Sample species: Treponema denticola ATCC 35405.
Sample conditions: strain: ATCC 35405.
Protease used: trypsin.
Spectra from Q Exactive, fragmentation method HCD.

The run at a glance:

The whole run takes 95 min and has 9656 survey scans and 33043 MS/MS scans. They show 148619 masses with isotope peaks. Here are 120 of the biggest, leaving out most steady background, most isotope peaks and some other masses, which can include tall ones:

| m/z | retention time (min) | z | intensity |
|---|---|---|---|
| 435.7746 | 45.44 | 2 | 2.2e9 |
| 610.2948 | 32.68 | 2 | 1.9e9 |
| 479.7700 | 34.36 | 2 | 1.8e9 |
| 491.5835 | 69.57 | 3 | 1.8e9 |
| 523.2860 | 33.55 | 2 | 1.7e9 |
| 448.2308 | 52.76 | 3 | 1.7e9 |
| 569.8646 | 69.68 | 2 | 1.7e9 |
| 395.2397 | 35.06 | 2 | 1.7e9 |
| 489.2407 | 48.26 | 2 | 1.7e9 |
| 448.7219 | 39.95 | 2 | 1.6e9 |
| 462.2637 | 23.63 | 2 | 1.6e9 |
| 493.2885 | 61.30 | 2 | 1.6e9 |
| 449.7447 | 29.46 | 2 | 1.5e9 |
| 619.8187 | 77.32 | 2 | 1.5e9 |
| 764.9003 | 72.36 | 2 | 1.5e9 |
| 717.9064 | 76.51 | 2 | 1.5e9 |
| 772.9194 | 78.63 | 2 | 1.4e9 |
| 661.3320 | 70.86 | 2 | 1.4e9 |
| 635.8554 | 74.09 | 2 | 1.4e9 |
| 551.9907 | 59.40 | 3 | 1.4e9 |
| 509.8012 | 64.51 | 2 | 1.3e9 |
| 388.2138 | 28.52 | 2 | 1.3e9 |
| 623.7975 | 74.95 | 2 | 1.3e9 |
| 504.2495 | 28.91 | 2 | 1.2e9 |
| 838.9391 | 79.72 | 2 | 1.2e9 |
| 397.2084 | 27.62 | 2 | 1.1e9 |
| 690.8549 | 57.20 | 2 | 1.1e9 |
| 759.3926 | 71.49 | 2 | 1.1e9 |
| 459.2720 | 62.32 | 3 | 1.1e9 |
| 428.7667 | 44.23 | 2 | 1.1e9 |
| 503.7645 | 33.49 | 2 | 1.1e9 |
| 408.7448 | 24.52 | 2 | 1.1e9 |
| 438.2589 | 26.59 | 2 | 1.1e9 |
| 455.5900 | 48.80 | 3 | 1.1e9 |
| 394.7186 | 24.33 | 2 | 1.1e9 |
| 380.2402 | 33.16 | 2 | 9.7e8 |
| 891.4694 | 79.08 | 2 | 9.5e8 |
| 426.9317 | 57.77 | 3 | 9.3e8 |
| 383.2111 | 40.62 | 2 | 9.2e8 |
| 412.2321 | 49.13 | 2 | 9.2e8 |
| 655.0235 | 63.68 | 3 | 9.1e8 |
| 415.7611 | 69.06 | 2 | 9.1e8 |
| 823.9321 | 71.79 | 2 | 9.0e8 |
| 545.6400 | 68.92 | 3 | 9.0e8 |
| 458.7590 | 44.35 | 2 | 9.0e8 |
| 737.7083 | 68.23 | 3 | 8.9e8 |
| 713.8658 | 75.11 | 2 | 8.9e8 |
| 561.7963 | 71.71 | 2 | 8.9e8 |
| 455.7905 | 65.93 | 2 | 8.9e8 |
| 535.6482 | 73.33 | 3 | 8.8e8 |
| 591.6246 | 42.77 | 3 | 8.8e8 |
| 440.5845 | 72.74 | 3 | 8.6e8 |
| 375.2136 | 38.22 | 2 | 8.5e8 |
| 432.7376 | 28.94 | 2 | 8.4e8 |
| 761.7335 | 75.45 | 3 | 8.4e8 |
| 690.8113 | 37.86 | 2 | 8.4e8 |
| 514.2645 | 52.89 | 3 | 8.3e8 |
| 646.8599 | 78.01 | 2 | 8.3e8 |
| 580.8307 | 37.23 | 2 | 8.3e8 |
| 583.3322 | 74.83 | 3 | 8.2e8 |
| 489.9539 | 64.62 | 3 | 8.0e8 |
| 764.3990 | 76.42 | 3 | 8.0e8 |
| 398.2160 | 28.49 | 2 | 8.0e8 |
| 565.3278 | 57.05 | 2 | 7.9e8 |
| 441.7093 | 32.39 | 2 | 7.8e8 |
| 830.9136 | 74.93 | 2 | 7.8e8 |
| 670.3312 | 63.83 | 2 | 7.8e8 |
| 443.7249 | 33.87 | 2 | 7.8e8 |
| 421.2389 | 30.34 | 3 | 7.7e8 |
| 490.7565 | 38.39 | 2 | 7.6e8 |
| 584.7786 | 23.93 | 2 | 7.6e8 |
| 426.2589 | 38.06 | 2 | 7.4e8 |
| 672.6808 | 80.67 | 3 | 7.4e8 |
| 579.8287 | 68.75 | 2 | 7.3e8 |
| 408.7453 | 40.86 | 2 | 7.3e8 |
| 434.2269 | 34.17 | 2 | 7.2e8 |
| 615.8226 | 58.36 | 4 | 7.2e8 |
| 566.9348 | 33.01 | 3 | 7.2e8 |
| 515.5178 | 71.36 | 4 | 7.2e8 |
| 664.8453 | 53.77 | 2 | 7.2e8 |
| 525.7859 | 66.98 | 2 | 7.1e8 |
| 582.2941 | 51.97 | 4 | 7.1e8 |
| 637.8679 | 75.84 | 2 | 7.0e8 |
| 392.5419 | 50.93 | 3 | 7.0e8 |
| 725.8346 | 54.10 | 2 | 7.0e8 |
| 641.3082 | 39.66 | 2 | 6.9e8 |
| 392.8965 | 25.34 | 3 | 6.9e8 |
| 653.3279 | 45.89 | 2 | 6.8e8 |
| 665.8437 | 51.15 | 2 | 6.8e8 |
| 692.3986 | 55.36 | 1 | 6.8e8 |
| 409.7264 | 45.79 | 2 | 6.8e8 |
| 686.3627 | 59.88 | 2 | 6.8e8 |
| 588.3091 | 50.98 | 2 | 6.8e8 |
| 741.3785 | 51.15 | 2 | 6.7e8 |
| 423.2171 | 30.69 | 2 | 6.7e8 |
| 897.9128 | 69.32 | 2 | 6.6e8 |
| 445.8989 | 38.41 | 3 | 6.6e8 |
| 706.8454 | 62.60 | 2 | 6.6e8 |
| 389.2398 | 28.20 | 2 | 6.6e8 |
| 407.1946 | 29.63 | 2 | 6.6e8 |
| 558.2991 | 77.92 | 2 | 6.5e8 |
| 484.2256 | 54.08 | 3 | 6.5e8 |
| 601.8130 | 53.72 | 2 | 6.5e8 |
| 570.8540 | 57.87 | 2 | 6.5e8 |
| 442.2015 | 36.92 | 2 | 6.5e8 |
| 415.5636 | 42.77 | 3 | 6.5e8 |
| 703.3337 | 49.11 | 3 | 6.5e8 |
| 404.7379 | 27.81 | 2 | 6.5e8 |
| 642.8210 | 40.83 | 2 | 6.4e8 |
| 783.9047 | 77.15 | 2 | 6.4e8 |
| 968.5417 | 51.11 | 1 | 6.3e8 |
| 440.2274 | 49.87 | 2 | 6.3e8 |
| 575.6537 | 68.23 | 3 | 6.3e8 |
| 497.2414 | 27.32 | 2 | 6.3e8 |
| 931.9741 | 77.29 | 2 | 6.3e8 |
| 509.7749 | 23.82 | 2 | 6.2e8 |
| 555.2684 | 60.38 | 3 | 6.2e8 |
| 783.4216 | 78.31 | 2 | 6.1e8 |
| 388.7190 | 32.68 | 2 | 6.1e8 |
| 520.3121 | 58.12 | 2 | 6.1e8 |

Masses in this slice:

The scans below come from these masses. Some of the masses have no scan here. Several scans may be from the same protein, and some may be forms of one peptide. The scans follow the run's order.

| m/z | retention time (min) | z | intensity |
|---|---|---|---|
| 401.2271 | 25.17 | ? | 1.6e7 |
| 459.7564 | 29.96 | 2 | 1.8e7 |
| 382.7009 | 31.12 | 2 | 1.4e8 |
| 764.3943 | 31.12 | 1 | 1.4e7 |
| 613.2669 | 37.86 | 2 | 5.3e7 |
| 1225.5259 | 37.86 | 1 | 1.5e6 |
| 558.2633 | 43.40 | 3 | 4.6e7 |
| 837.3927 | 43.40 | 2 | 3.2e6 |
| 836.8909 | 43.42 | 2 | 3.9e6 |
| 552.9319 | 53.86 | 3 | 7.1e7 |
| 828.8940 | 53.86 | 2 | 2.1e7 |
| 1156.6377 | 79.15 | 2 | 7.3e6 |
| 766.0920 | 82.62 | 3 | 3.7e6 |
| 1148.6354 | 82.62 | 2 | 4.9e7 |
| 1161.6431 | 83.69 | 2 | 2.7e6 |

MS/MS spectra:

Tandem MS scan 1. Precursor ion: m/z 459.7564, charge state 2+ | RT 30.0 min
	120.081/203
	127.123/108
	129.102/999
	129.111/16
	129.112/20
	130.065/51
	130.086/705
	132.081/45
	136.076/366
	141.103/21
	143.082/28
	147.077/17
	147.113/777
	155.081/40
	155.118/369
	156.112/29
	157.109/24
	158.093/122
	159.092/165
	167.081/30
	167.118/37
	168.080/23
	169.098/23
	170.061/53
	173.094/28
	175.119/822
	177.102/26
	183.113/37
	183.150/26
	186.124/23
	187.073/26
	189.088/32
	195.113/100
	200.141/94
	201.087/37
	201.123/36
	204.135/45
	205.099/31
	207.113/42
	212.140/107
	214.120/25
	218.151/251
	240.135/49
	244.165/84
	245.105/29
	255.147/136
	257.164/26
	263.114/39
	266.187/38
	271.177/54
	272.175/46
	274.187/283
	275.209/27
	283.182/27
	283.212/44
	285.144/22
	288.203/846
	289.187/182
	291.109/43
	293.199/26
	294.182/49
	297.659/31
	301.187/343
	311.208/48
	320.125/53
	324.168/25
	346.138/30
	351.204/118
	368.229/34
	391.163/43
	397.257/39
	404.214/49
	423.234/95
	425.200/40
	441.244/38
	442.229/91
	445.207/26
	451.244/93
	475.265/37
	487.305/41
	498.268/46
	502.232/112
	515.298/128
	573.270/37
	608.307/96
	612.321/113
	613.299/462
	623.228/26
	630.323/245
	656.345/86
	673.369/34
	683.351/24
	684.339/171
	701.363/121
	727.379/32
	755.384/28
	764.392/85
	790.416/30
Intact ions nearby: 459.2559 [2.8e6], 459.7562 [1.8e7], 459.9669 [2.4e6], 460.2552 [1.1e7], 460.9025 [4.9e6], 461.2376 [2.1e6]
Annotation:
| m/z | ion |
|---|---|
| 120.081 | F immonium |
| 127.123 | a1 |
| 129.102 | y1-H2O |
| 130.086 | y1-NH3 |
| 143.082 | internal AA |
| 147.113 | y1 |
| 155.118 | b1 |
| 177.102 | internal GF-CO |
| 187.073 | internal DA |
| 195.113 | b2-NH3 |
| 200.141 | y2-H2O |
| 201.123 | y2-NH3 |
| 205.099 | internal GF |
| 212.140 | b2 |
| 214.120 | internal GVG |
| 218.151 | y2 |
| 271.177 | y3-H2O |
| 283.212 | a3 |
| 289.187 | y3 |
| 293.199 | b3-H2O |
| 294.182 | b3-NH3 |
| 311.208 | b3 |
| 320.125 | internal GFD |
| 351.204 | b4-NH3 |
| 368.229 | b4 |
| 391.163 | internal GFDA |
| 404.214 | y4 |
| 451.244 | prec-NH3^2 |
| 487.305 | a5 |
| 498.268 | b5-NH3 |
| 515.298 | b5 |
| 608.307 | y6 |
| 612.321 | b6-H2O |
| 613.299 | b6-NH3 |
| 630.323 | b6 |
| 673.369 | a7 |
| 683.351 | b7-H2O |
| 684.339 | b7-NH3 |
| 701.363 | b7 |
| 764.392 | y8 |
First choice: [+26.0157]-KGVGFDAAK
Chance of being right: 90%
Protein: Chaperonin GroEL (groEL, Q73NH7)

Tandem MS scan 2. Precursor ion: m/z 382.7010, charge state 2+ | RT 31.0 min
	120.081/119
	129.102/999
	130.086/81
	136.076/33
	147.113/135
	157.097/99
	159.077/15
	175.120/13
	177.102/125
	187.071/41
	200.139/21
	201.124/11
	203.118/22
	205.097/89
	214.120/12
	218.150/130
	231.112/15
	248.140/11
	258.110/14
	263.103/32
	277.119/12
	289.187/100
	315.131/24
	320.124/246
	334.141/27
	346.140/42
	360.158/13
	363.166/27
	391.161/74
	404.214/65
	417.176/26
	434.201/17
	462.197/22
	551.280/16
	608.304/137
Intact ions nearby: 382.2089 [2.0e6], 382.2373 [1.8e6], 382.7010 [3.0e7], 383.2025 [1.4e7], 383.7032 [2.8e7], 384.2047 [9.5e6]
Compared with scan 1, this peptide measures about 154.11 Da lighter. The peaks in common include scan 1's y1, y2, y3, y4 and y6. Moved by the same mass: that scan's b3 to 157.097 (b2 here), b4 to 214.120 (b3 here).
Annotation:
| m/z | ion |
|---|---|
| 120.081 | F immonium |
| 129.102 | a2 |
| 130.086 | y1-NH3 |
| 147.113 | y1 |
| 157.097 | b2 |
| 159.077 | internal DA-CO |
| 177.102 | internal GF-CO |
| 187.071 | internal DA |
| 200.139 | y2-H2O |
| 201.124 | y2-NH3 |
| 205.097 | internal GF |
| 214.120 | b3 |
| 218.150 | y2 |
| 258.110 | internal DAA |
| 263.103 | internal FD |
| 289.187 | y3 |
| 320.124 | internal GFD |
| 334.141 | internal FDA |
| 391.161 | internal GFDA |
| 404.214 | y4 |
| 551.280 | y5 |
| 608.304 | y6 |
First choice: GVGFDAAK
Chance of being right: 99%
Protein: Chaperonin GroEL (groEL, Q73NH7)

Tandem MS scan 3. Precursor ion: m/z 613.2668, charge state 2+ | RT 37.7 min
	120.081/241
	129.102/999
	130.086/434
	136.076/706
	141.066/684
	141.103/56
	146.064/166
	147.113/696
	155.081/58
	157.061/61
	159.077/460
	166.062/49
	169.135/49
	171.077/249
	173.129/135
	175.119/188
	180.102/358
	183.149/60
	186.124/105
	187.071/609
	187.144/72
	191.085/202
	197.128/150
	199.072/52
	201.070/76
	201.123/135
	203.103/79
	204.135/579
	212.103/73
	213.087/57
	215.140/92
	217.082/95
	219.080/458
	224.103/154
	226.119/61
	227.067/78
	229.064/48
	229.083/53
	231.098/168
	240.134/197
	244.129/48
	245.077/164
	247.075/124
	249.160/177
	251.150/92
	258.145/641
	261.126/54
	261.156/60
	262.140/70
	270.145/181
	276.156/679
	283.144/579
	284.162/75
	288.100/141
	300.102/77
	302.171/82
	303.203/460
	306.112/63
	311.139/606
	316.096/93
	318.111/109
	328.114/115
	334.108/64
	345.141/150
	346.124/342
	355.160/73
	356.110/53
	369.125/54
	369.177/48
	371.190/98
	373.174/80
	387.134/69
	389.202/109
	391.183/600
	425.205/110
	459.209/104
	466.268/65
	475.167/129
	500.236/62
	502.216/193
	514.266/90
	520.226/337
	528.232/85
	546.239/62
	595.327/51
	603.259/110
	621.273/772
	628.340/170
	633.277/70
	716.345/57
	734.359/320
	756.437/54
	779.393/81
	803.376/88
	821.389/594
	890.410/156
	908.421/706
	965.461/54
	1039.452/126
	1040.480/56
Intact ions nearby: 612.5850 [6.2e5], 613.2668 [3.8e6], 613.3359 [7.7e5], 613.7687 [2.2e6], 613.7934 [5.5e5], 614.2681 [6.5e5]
Annotation:
| m/z | ion |
|---|---|
| 129.102 | y1-H2O |
| 130.086 | y1-NH3 |
| 147.113 | y1 |
| 159.077 | a2 |
| 173.129 | internal SL-CO |
| 187.071 | b2 |
| 187.144 | internal LT-CO |
| 191.085 | internal MS-CO |
| 197.128 | internal LT-H2O |
| 201.070 | internal MS-H2O |
| 201.123 | internal SL |
| 203.103 | internal TE-CO |
| 213.087 | internal TE-H2O |
| 215.140 | internal LT |
| 217.082 | internal ED-CO |
| 219.080 | internal MS |
| 227.067 | internal ED-H2O |
| 231.098 | internal TE |
| 245.077 | internal ED |
| 247.075 | internal DM |
| 258.145 | y2-H2O |
| 276.156 | y2 |
| 284.162 | internal SLT-H2O |
| 288.100 | internal MSS-H2O |
| 300.102 | b3-H2O |
| 302.171 | internal SLT |
| 306.112 | internal MSS |
| 311.139 | y5^2 |
| 316.096 | internal DMS-H2O |
| 318.111 | b3 |
| 328.114 | internal TED-H2O |
| 334.108 | internal DMS |
| 346.124 | internal TED |
| 373.174 | y3-H2O |
| 387.134 | b4-H2O |
| 389.202 | internal SSLT |
| 391.183 | y3 |
| 459.209 | internal LTED |
| 475.167 | internal TEDE |
| 502.216 | y4-H2O |
| 520.226 | y4 |
| 603.259 | y5-H2O |
| 621.273 | y5 |
| 716.345 | y6-H2O |
| 734.359 | y6 |
| 803.376 | y7-H2O |
| 821.389 | y7 |
| 890.410 | y8-H2O |
| 908.421 | y8 |
| 1039.452 | y9 |
First choice: ADMSSLTEDEK
Chance of being right: 99%
Protein: Chaperonin GroEL (groEL, Q73NH7)

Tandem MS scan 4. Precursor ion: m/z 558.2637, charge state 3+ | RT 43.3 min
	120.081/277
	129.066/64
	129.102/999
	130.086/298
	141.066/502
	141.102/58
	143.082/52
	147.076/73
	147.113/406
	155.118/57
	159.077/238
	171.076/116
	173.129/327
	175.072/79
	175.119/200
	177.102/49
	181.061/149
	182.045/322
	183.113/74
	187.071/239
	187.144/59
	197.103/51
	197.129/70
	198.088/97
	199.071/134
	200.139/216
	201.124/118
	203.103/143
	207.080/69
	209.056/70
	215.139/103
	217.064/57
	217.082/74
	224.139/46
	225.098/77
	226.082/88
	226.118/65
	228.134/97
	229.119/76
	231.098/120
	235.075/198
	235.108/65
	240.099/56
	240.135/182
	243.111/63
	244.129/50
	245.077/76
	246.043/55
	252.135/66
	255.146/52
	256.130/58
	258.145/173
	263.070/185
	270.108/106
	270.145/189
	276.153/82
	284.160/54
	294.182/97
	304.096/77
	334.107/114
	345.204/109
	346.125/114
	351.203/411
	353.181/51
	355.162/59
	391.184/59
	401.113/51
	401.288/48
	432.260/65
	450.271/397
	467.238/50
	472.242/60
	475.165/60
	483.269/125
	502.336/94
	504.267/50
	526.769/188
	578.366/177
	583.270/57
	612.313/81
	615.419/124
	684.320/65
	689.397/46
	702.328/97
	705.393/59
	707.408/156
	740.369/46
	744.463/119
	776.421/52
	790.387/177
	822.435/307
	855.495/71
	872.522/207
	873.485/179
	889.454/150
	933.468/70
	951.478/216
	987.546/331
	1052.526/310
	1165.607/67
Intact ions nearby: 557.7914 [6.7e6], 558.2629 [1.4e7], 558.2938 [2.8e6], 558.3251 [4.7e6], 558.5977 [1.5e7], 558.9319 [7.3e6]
Annotation:
| m/z | ion |
|---|---|
| 120.081 | F immonium |
| 129.102 | y1-H2O |
| 130.086 | y1-NH3 |
| 147.113 | y1 |
| 159.077 | a2 |
| 187.071 | b2 |
| 270.108 | b3-CH4SO |
| 294.182 | y2 |
| 334.107 | b3 |
| 345.204 | y6-H2O^2 |
| 346.125 | internal TED |
| 351.203 | y3 |
| 432.260 | y4-H2O |
| 450.271 | y4 |
| 467.238 | y8-H2O^2 |
| 472.242 | internal DEKV |
| 475.165 | internal TEDE |
| 526.769 | y9^2 |
| 578.366 | y5 |
| 689.397 | y6-H2O |
| 707.408 | y6 |
| 822.435 | y7 |
| 933.468 | y8-H2O |
| 951.478 | y8 |
| 1052.526 | y9 |
| 1165.607 | y10 |
First choice: ADM[+15.9949]SSLTEDEKVGFK
Chance of being right: 99%
Protein: Chaperonin GroEL (groEL, Q73NH7)

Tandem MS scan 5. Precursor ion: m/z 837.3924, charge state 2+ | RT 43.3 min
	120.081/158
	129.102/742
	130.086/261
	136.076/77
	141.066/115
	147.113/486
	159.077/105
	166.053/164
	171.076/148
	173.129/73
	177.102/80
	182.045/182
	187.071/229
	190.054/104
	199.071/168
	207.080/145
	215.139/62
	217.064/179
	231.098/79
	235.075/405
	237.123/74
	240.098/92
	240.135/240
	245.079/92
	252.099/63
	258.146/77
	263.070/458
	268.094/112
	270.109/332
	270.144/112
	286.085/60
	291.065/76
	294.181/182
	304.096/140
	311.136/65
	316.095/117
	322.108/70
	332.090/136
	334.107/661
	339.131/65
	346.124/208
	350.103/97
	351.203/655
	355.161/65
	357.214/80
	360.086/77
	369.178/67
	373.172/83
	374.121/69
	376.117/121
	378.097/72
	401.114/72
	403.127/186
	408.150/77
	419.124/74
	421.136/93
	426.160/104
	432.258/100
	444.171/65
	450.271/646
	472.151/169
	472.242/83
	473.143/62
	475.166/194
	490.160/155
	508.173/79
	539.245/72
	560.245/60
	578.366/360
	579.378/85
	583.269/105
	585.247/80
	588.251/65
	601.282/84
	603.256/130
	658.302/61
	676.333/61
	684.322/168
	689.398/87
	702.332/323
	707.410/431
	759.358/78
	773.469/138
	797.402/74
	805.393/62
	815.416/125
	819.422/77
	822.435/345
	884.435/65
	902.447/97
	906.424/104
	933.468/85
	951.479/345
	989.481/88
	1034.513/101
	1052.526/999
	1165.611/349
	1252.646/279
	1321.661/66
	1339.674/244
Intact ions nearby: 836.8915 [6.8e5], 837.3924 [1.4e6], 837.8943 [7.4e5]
Annotation:
| m/z | ion |
|---|---|
| 120.081 | F immonium |
| 129.102 | y1-H2O |
| 130.086 | y1-NH3 |
| 147.113 | y1 |
| 159.077 | a2 |
| 187.071 | b2 |
| 207.080 | internal M[+15.9949]S-CO |
| 215.139 | internal LT |
| 217.064 | internal M[+15.9949]S-H2O |
| 231.098 | internal TE |
| 235.075 | internal M[+15.9949]S |
| 240.135 | internal EK-H2O |
| 245.079 | internal ED |
| 258.146 | internal EK |
| 263.070 | internal DM[+15.9949] |
| 270.109 | b3-CH4SO |
| 294.181 | y2 |
| 304.096 | internal M[+15.9949]SS-H2O |
| 316.095 | b3-H2O |
| 322.108 | internal M[+15.9949]SS |
| 332.090 | internal DM[+15.9949]S-H2O |
| 334.107 | b3 |
| 346.124 | internal TED |
| 350.103 | internal DM[+15.9949]S |
| 351.203 | y3 |
| 355.161 | internal DEK-H2O |
| 357.214 | internal EKV |
| 373.172 | internal DEK |
| 374.121 | internal EDE |
| 403.127 | b4-H2O |
| 421.136 | b4 |
| 432.258 | y4-H2O |
| 444.171 | b5-CH4SO |
| 450.271 | y4 |
| 472.242 | internal DEKV |
| 475.166 | internal TEDE |
| 490.160 | b5-H2O |
| 508.173 | b5 |
| 578.366 | y5 |
| 658.302 | b7-CH4SO |
| 689.398 | y6-H2O |
| 707.410 | y6 |
| 822.435 | y7 |
| 933.468 | y8-H2O |
| 951.479 | y8 |
| 1034.513 | y9-H2O |
| 1052.526 | y9 |
| 1165.611 | y10 |
| 1252.646 | y11 |
| 1321.661 | y12-H2O |
| 1339.674 | y12 |
First choice: ADM[+15.9949]SSLTEDEKVGFK with an M+1 precursor
Chance of being right: 99%
Protein: Chaperonin GroEL (groEL, Q73NH7)

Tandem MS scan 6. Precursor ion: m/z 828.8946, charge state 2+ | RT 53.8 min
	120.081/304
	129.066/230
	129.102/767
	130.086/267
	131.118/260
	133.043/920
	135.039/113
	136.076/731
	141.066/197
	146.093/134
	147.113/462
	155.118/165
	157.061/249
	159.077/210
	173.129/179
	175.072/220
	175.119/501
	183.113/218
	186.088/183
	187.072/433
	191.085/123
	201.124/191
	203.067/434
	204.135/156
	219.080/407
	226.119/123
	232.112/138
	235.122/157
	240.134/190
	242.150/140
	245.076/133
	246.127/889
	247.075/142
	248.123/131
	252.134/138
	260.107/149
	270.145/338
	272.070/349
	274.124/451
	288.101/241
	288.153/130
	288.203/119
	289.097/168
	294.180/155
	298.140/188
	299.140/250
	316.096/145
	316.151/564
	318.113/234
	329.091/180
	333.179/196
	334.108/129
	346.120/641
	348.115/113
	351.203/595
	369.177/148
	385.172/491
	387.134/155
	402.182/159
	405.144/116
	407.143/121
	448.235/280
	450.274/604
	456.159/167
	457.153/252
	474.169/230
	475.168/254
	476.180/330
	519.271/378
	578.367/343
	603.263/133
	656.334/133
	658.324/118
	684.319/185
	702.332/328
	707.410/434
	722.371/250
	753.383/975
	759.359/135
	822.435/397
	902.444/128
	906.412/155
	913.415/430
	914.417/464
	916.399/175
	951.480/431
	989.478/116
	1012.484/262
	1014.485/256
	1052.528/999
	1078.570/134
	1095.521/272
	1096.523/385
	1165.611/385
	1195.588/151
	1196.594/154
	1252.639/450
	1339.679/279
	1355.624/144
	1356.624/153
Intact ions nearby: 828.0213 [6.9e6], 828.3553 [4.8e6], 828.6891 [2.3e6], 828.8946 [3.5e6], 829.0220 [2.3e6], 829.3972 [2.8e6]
Against scan 4, the neutral mass is about 15.99 Da lighter. Shared peaks include that scan's y3, y4, y5, y6, y7, y8, y9 and y10. Shifted by that mass: that scan's b3 to 318.113.
Annotation:
| m/z | ion |
|---|---|
| 120.081 | F immonium |
| 129.102 | y1-H2O |
| 130.086 | y1-NH3 |
| 147.113 | y1 |
| 159.077 | a2 |
| 187.072 | b2 |
| 270.145 | internal SSL-H2O |
| 288.153 | internal SSL |
| 294.180 | y2 |
| 316.096 | internal DMS-H2O |
| 318.113 | b3 |
| 334.108 | internal DMS |
| 351.203 | y3 |
| 387.134 | b4-H2O |
| 405.144 | b4 |
| 450.274 | y4 |
| 474.169 | b5-H2O |
| 475.168 | internal TEDE |
| 578.367 | y5 |
| 707.410 | y6 |
| 822.435 | y7 |
| 951.480 | y8 |
| 1052.528 | y9 |
| 1165.611 | y10 |
| 1252.639 | y11 |
| 1339.679 | y12 |
First choice: ADMSSLTEDEKVGFK
Chance of being right: 99%
Protein: Chaperonin GroEL (groEL, Q73NH7)
Probably mixed in: SDIC[+57.0215]IQC[+57.0215]GQC[+57.0215]VM[+15.9949]VC[+57.0215]PHAC[+57.0215]IR/3 at m/z 827.35, with y1 175.119, b2 203.067, y2 288.203, b3 316.151, y3 448.235, b4 476.180, y4 519.271, y5 656.334, y6 753.383, y7 913.415, y8 1012.484

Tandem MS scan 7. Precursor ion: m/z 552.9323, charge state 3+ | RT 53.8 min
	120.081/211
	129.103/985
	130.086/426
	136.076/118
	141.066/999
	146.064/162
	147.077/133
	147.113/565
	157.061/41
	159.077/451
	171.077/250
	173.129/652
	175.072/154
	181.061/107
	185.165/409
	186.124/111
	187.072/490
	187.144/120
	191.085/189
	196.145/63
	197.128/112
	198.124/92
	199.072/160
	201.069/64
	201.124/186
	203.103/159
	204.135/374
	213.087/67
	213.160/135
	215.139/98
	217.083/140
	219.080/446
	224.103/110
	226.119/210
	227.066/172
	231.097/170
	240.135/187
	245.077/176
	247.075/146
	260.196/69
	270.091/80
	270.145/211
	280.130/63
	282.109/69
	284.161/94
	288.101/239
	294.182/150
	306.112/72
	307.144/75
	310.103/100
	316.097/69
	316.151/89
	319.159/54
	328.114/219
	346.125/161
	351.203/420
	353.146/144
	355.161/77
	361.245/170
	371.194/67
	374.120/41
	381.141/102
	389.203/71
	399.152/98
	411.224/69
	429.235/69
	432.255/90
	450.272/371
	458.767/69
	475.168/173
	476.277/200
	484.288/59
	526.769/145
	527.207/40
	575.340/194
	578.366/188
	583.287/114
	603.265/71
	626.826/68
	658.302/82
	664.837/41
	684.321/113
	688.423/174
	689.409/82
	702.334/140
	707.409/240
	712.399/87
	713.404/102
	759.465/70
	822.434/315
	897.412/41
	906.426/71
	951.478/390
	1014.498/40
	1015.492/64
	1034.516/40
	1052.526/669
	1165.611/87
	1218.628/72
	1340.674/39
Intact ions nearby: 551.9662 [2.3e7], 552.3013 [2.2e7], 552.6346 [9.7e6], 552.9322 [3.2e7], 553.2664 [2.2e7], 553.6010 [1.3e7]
Same neutral mass as scan 6, in a different charge state and at about the same time. The peaks in common include that scan's y3, y4, y5, y6, y7, y8, y9 and y10.
Annotation:
| m/z | ion |
|---|---|
| 120.081 | F immonium |
| 129.103 | y1-H2O |
| 130.086 | y1-NH3 |
| 147.113 | y1 |
| 159.077 | a2 |
| 187.072 | b2 |
| 288.101 | internal MSS-H2O |
| 294.182 | y2 |
| 306.112 | internal MSS |
| 351.203 | y3 |
| 374.120 | internal EDE |
| 389.203 | internal SSLT |
| 450.272 | y4 |
| 475.168 | internal TEDE |
| 526.769 | y9^2 |
| 578.366 | y5 |
| 626.826 | y11^2 |
| 707.409 | y6 |
| 822.434 | y7 |
| 951.478 | y8 |
| 1034.516 | y9-H2O |
| 1052.526 | y9 |
| 1165.611 | y10 |
First choice: ADMSSLTEDEKVGFK
Chance of being right: 99%
Protein: Chaperonin GroEL (groEL, Q73NH7)
Probably mixed in: EDTALVDTLK/2 at m/z 552.79, with b2 245.077, y2 260.196, b3 346.125, y3 361.245, y5 575.340, y6 688.423, y7 759.465

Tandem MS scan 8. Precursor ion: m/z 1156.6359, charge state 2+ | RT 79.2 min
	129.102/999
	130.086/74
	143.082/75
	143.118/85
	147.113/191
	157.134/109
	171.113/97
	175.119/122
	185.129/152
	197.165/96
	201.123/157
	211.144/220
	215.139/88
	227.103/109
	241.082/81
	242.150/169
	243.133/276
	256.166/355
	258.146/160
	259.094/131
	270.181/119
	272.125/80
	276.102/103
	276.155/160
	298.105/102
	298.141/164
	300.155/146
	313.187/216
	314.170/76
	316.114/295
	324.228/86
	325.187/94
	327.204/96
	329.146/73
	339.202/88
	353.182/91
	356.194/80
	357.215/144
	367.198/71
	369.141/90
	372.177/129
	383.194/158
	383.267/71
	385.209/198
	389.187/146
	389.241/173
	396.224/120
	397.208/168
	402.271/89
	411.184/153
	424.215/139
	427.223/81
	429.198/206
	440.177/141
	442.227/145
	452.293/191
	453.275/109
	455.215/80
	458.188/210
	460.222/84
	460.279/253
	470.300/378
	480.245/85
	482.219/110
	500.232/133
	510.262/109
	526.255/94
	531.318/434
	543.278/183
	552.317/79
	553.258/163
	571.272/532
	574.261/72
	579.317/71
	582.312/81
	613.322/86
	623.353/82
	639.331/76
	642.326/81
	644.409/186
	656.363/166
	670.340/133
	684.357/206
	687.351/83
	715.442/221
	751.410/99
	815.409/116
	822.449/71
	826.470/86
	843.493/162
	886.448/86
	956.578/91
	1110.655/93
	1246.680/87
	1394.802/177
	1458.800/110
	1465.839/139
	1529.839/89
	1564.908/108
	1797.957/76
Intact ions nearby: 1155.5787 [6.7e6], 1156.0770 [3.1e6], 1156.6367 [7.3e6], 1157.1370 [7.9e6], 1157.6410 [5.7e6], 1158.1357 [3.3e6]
Annotation:
| m/z | ion |
|---|---|
| 129.102 | y1-H2O |
| 130.086 | y1-NH3 |
| 143.082 | b2 |
| 147.113 | y1 |
| 242.150 | internal GLA |
| 256.166 | b3 |
| 258.146 | y2-H2O |
| 270.181 | internal GIV |
| 276.155 | y2 |
| 298.105 | internal EEG-H2O |
| 300.155 | internal EGI |
| 313.187 | internal IQA |
| 314.170 | internal AIE |
| 316.114 | internal EEG |
| 327.204 | internal AIAA |
| 357.215 | a4 |
| 367.198 | b4-H2O |
| 372.177 | internal IEE |
| 385.209 | b4 |
| 389.187 | internal M[+15.9949]IQ |
| 389.241 | y3 |
| 429.198 | internal IEEG |
| 460.222 | internal AM[+15.9949]IQ |
| 460.279 | y4 |
| 531.318 | y5 |
| 543.278 | a6 |
| 553.258 | b6-H2O |
| 571.272 | b6 |
| 656.363 | a7 |
| 684.357 | b7 |
| 715.442 | y7 |
| 826.470 | y8-NH3 |
| 843.493 | y8 |
| 956.578 | y9 |
| 1110.655 | y11-CH4SO |
| 1394.802 | y15-CH4SO |
| 1458.800 | y15 |
| 1465.839 | y16-CH4SO |
| 1529.839 | y16 |
| 1564.908 | y17-CH4SO |
First choice: AAIEEGIVAGGGLAM[+15.9949]IQAIAALEK
Chance of being right: 98%
Protein: Chaperonin GroEL (groEL, Q73NH7)

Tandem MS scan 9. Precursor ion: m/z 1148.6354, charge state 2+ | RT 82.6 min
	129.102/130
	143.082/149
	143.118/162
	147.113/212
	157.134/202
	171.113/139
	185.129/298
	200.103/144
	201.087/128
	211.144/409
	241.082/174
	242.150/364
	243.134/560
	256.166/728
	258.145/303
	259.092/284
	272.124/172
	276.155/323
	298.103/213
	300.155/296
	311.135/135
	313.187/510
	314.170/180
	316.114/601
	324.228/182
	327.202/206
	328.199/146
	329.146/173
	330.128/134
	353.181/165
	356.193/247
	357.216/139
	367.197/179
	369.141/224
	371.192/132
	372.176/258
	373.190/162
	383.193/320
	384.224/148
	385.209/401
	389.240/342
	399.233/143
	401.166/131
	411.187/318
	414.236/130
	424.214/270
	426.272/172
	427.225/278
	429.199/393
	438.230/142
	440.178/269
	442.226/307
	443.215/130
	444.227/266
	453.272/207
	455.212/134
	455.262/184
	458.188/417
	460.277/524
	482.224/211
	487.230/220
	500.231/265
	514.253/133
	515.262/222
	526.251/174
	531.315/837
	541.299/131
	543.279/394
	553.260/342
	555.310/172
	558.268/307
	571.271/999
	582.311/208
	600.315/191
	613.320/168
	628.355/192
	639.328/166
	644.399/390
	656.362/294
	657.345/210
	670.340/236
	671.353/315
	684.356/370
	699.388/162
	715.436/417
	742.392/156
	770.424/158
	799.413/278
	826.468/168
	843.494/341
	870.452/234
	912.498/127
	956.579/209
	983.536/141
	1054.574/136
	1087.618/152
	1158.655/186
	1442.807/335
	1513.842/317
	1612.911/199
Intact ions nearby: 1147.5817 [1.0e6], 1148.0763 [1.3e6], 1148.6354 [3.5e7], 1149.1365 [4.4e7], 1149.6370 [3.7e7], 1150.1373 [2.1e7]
Compared with scan 8, this peptide measures about 16.00 Da lighter. Recurring here: that scan's y1, y2, y3, y4, y5, y7, y8 and y9. Shifted by that mass: scan 8's y15 to 1442.807, y16 to 1513.842.
Annotation:
| m/z | ion |
|---|---|
| 129.102 | y1-H2O |
| 143.082 | b2 |
| 147.113 | y1 |
| 242.150 | internal GLA |
| 256.166 | b3 |
| 258.145 | y2-H2O |
| 276.155 | y2 |
| 298.103 | internal EEG-H2O |
| 300.155 | internal EGI |
| 313.187 | internal IQA |
| 314.170 | internal AIE |
| 316.114 | internal EEG |
| 327.202 | internal AIAA |
| 357.216 | a4 |
| 367.197 | b4-H2O |
| 372.176 | internal IEE |
| 373.190 | internal MIQ |
| 384.224 | internal QAIA |
| 385.209 | b4 |
| 389.240 | y3 |
| 426.272 | internal IQAI |
| 429.199 | internal IEEG |
| 443.215 | internal AIEE |
| 444.227 | internal AMIQ |
| 460.277 | y4 |
| 514.253 | b5 |
| 531.315 | y5 |
| 543.279 | a6 |
| 553.260 | b6-H2O |
| 571.271 | b6 |
| 644.399 | y6 |
| 656.362 | a7 |
| 684.356 | b7 |
| 715.436 | y7 |
| 826.468 | y8-NH3 |
| 843.494 | y8 |
| 956.579 | y9 |
| 1087.618 | y10 |
| 1158.655 | y11 |
| 1442.807 | y15 |
| 1513.842 | y16 |
| 1612.911 | y17 |
First choice: AAIEEGIVAGGGLAMIQAIAALEK
Chance of being right: 99%
Protein: Chaperonin GroEL (groEL, Q73NH7)

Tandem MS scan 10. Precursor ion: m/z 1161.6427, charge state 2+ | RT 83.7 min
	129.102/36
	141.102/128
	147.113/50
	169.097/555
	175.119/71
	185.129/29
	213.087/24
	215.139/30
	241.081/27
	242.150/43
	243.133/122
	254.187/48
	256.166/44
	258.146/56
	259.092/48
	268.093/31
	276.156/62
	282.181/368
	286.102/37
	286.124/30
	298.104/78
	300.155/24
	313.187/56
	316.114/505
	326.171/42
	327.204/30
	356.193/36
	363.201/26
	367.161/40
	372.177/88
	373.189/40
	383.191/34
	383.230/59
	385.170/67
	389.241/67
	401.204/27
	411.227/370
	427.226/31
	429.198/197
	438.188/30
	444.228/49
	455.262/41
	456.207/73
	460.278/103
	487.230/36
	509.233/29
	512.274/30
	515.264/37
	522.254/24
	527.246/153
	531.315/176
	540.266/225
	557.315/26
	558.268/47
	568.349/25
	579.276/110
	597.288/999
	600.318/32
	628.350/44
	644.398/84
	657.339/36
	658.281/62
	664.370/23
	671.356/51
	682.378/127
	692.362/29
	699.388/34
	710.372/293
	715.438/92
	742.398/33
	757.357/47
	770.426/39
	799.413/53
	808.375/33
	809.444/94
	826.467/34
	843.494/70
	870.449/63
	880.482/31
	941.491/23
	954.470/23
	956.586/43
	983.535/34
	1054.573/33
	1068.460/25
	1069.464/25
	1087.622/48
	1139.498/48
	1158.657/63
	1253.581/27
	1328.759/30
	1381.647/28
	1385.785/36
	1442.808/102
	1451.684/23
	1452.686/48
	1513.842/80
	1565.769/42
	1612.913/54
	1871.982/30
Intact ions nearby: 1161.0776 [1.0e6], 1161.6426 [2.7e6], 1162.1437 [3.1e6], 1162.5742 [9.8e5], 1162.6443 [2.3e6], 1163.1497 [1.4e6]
Relative to scan 9, the neutral mass is about 26.01 Da heavier. The peaks in common include scan 9's y7, y8, y9, y10, y11, y15, y16 and y17. Moved by the same mass: scan 9's b2 to 169.097, b3 to 282.181, b4 to 411.227, b5 to 540.266, b6 to 597.288.
Annotation:
| m/z | ion |
|---|---|
| 129.102 | y1-H2O |
| 141.102 | a2 |
| 147.113 | y1 |
| 169.097 | b2 |
| 185.129 | internal AI |
| 215.139 | internal IE-CO |
| 241.081 | internal EE-H2O |
| 242.150 | internal IQ |
| 243.133 | internal IE |
| 254.187 | a3 |
| 256.166 | internal AIA |
| 258.146 | y2-H2O |
| 259.092 | internal EE |
| 276.156 | y2 |
| 282.181 | b3 |
| 298.104 | internal EEG-H2O |
| 300.155 | internal EGI |
| 313.187 | internal IQA |
| 316.114 | internal EEG |
| 327.204 | internal AIAA |
| 372.177 | internal IEE |
| 373.189 | internal MIQ |
| 383.230 | a4 |
| 389.241 | y3 |
| 411.227 | b4 |
| 429.198 | internal IEEG |
| 444.228 | internal AMIQ |
| 460.278 | y4 |
| 512.274 | a5 |
| 522.254 | b5-H2O |
| 531.315 | y5 |
| 540.266 | b5 |
| 579.276 | b6-H2O |
| 597.288 | b6 |
| 644.398 | y6 |
| 682.378 | a7 |
| 692.362 | b7-H2O |
| 710.372 | b7 |
| 715.438 | y7 |
| 809.444 | b8 |
| 826.467 | y8-NH3 |
| 843.494 | y8 |
| 880.482 | b9 |
| 956.586 | y9 |
| 1087.622 | y10 |
| 1158.657 | y11 |
| 1328.759 | y13 |
| 1385.785 | y14 |
| 1442.808 | y15 |
| 1513.842 | y16 |
| 1612.913 | y17 |
First choice: [+26.0157]-AAIEEGIVAGGGLAMIQAIAALEK
Chance of being right: 90%
Protein: Chaperonin GroEL (groEL, Q73NH7)

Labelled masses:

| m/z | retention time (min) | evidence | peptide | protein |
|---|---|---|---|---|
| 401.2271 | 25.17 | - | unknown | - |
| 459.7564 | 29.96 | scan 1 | [+26.0157]-KGVGFDAAK | groEL |
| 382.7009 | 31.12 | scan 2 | GVGFDAAK | groEL |
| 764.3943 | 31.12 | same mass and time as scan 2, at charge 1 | GVGFDAAK | groEL |
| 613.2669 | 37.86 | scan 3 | ADMSSLTEDEK | groEL |
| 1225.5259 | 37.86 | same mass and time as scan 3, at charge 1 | ADMSSLTEDEK | groEL |
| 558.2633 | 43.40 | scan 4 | ADM[+15.9949]SSLTEDEKVGFK | groEL |
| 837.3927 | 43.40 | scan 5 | ADM[+15.9949]SSLTEDEKVGFK with an M+1 precursor | groEL |
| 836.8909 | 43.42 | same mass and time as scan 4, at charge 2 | ADM[+15.9949]SSLTEDEKVGFK | groEL |
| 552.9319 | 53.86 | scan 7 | ADMSSLTEDEKVGFK | groEL |
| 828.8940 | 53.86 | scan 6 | ADMSSLTEDEKVGFK | groEL |
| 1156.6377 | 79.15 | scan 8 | AAIEEGIVAGGGLAM[+15.9949]IQAIAALEK | groEL |
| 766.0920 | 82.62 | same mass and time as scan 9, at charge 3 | AAIEEGIVAGGGLAMIQAIAALEK | groEL |
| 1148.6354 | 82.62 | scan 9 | AAIEEGIVAGGGLAMIQAIAALEK | groEL |
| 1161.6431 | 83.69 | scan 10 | [+26.0157]-AAIEEGIVAGGGLAMIQAIAALEK | groEL |

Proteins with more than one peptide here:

- Scans 1, 2, 3, 4, 5, 6, 7, 8, 9 and 10: 5 peptides of Chaperonin GroEL (groEL, Q73NH7). These scans cover residues 404-442 and 474-482 of its 544 residues.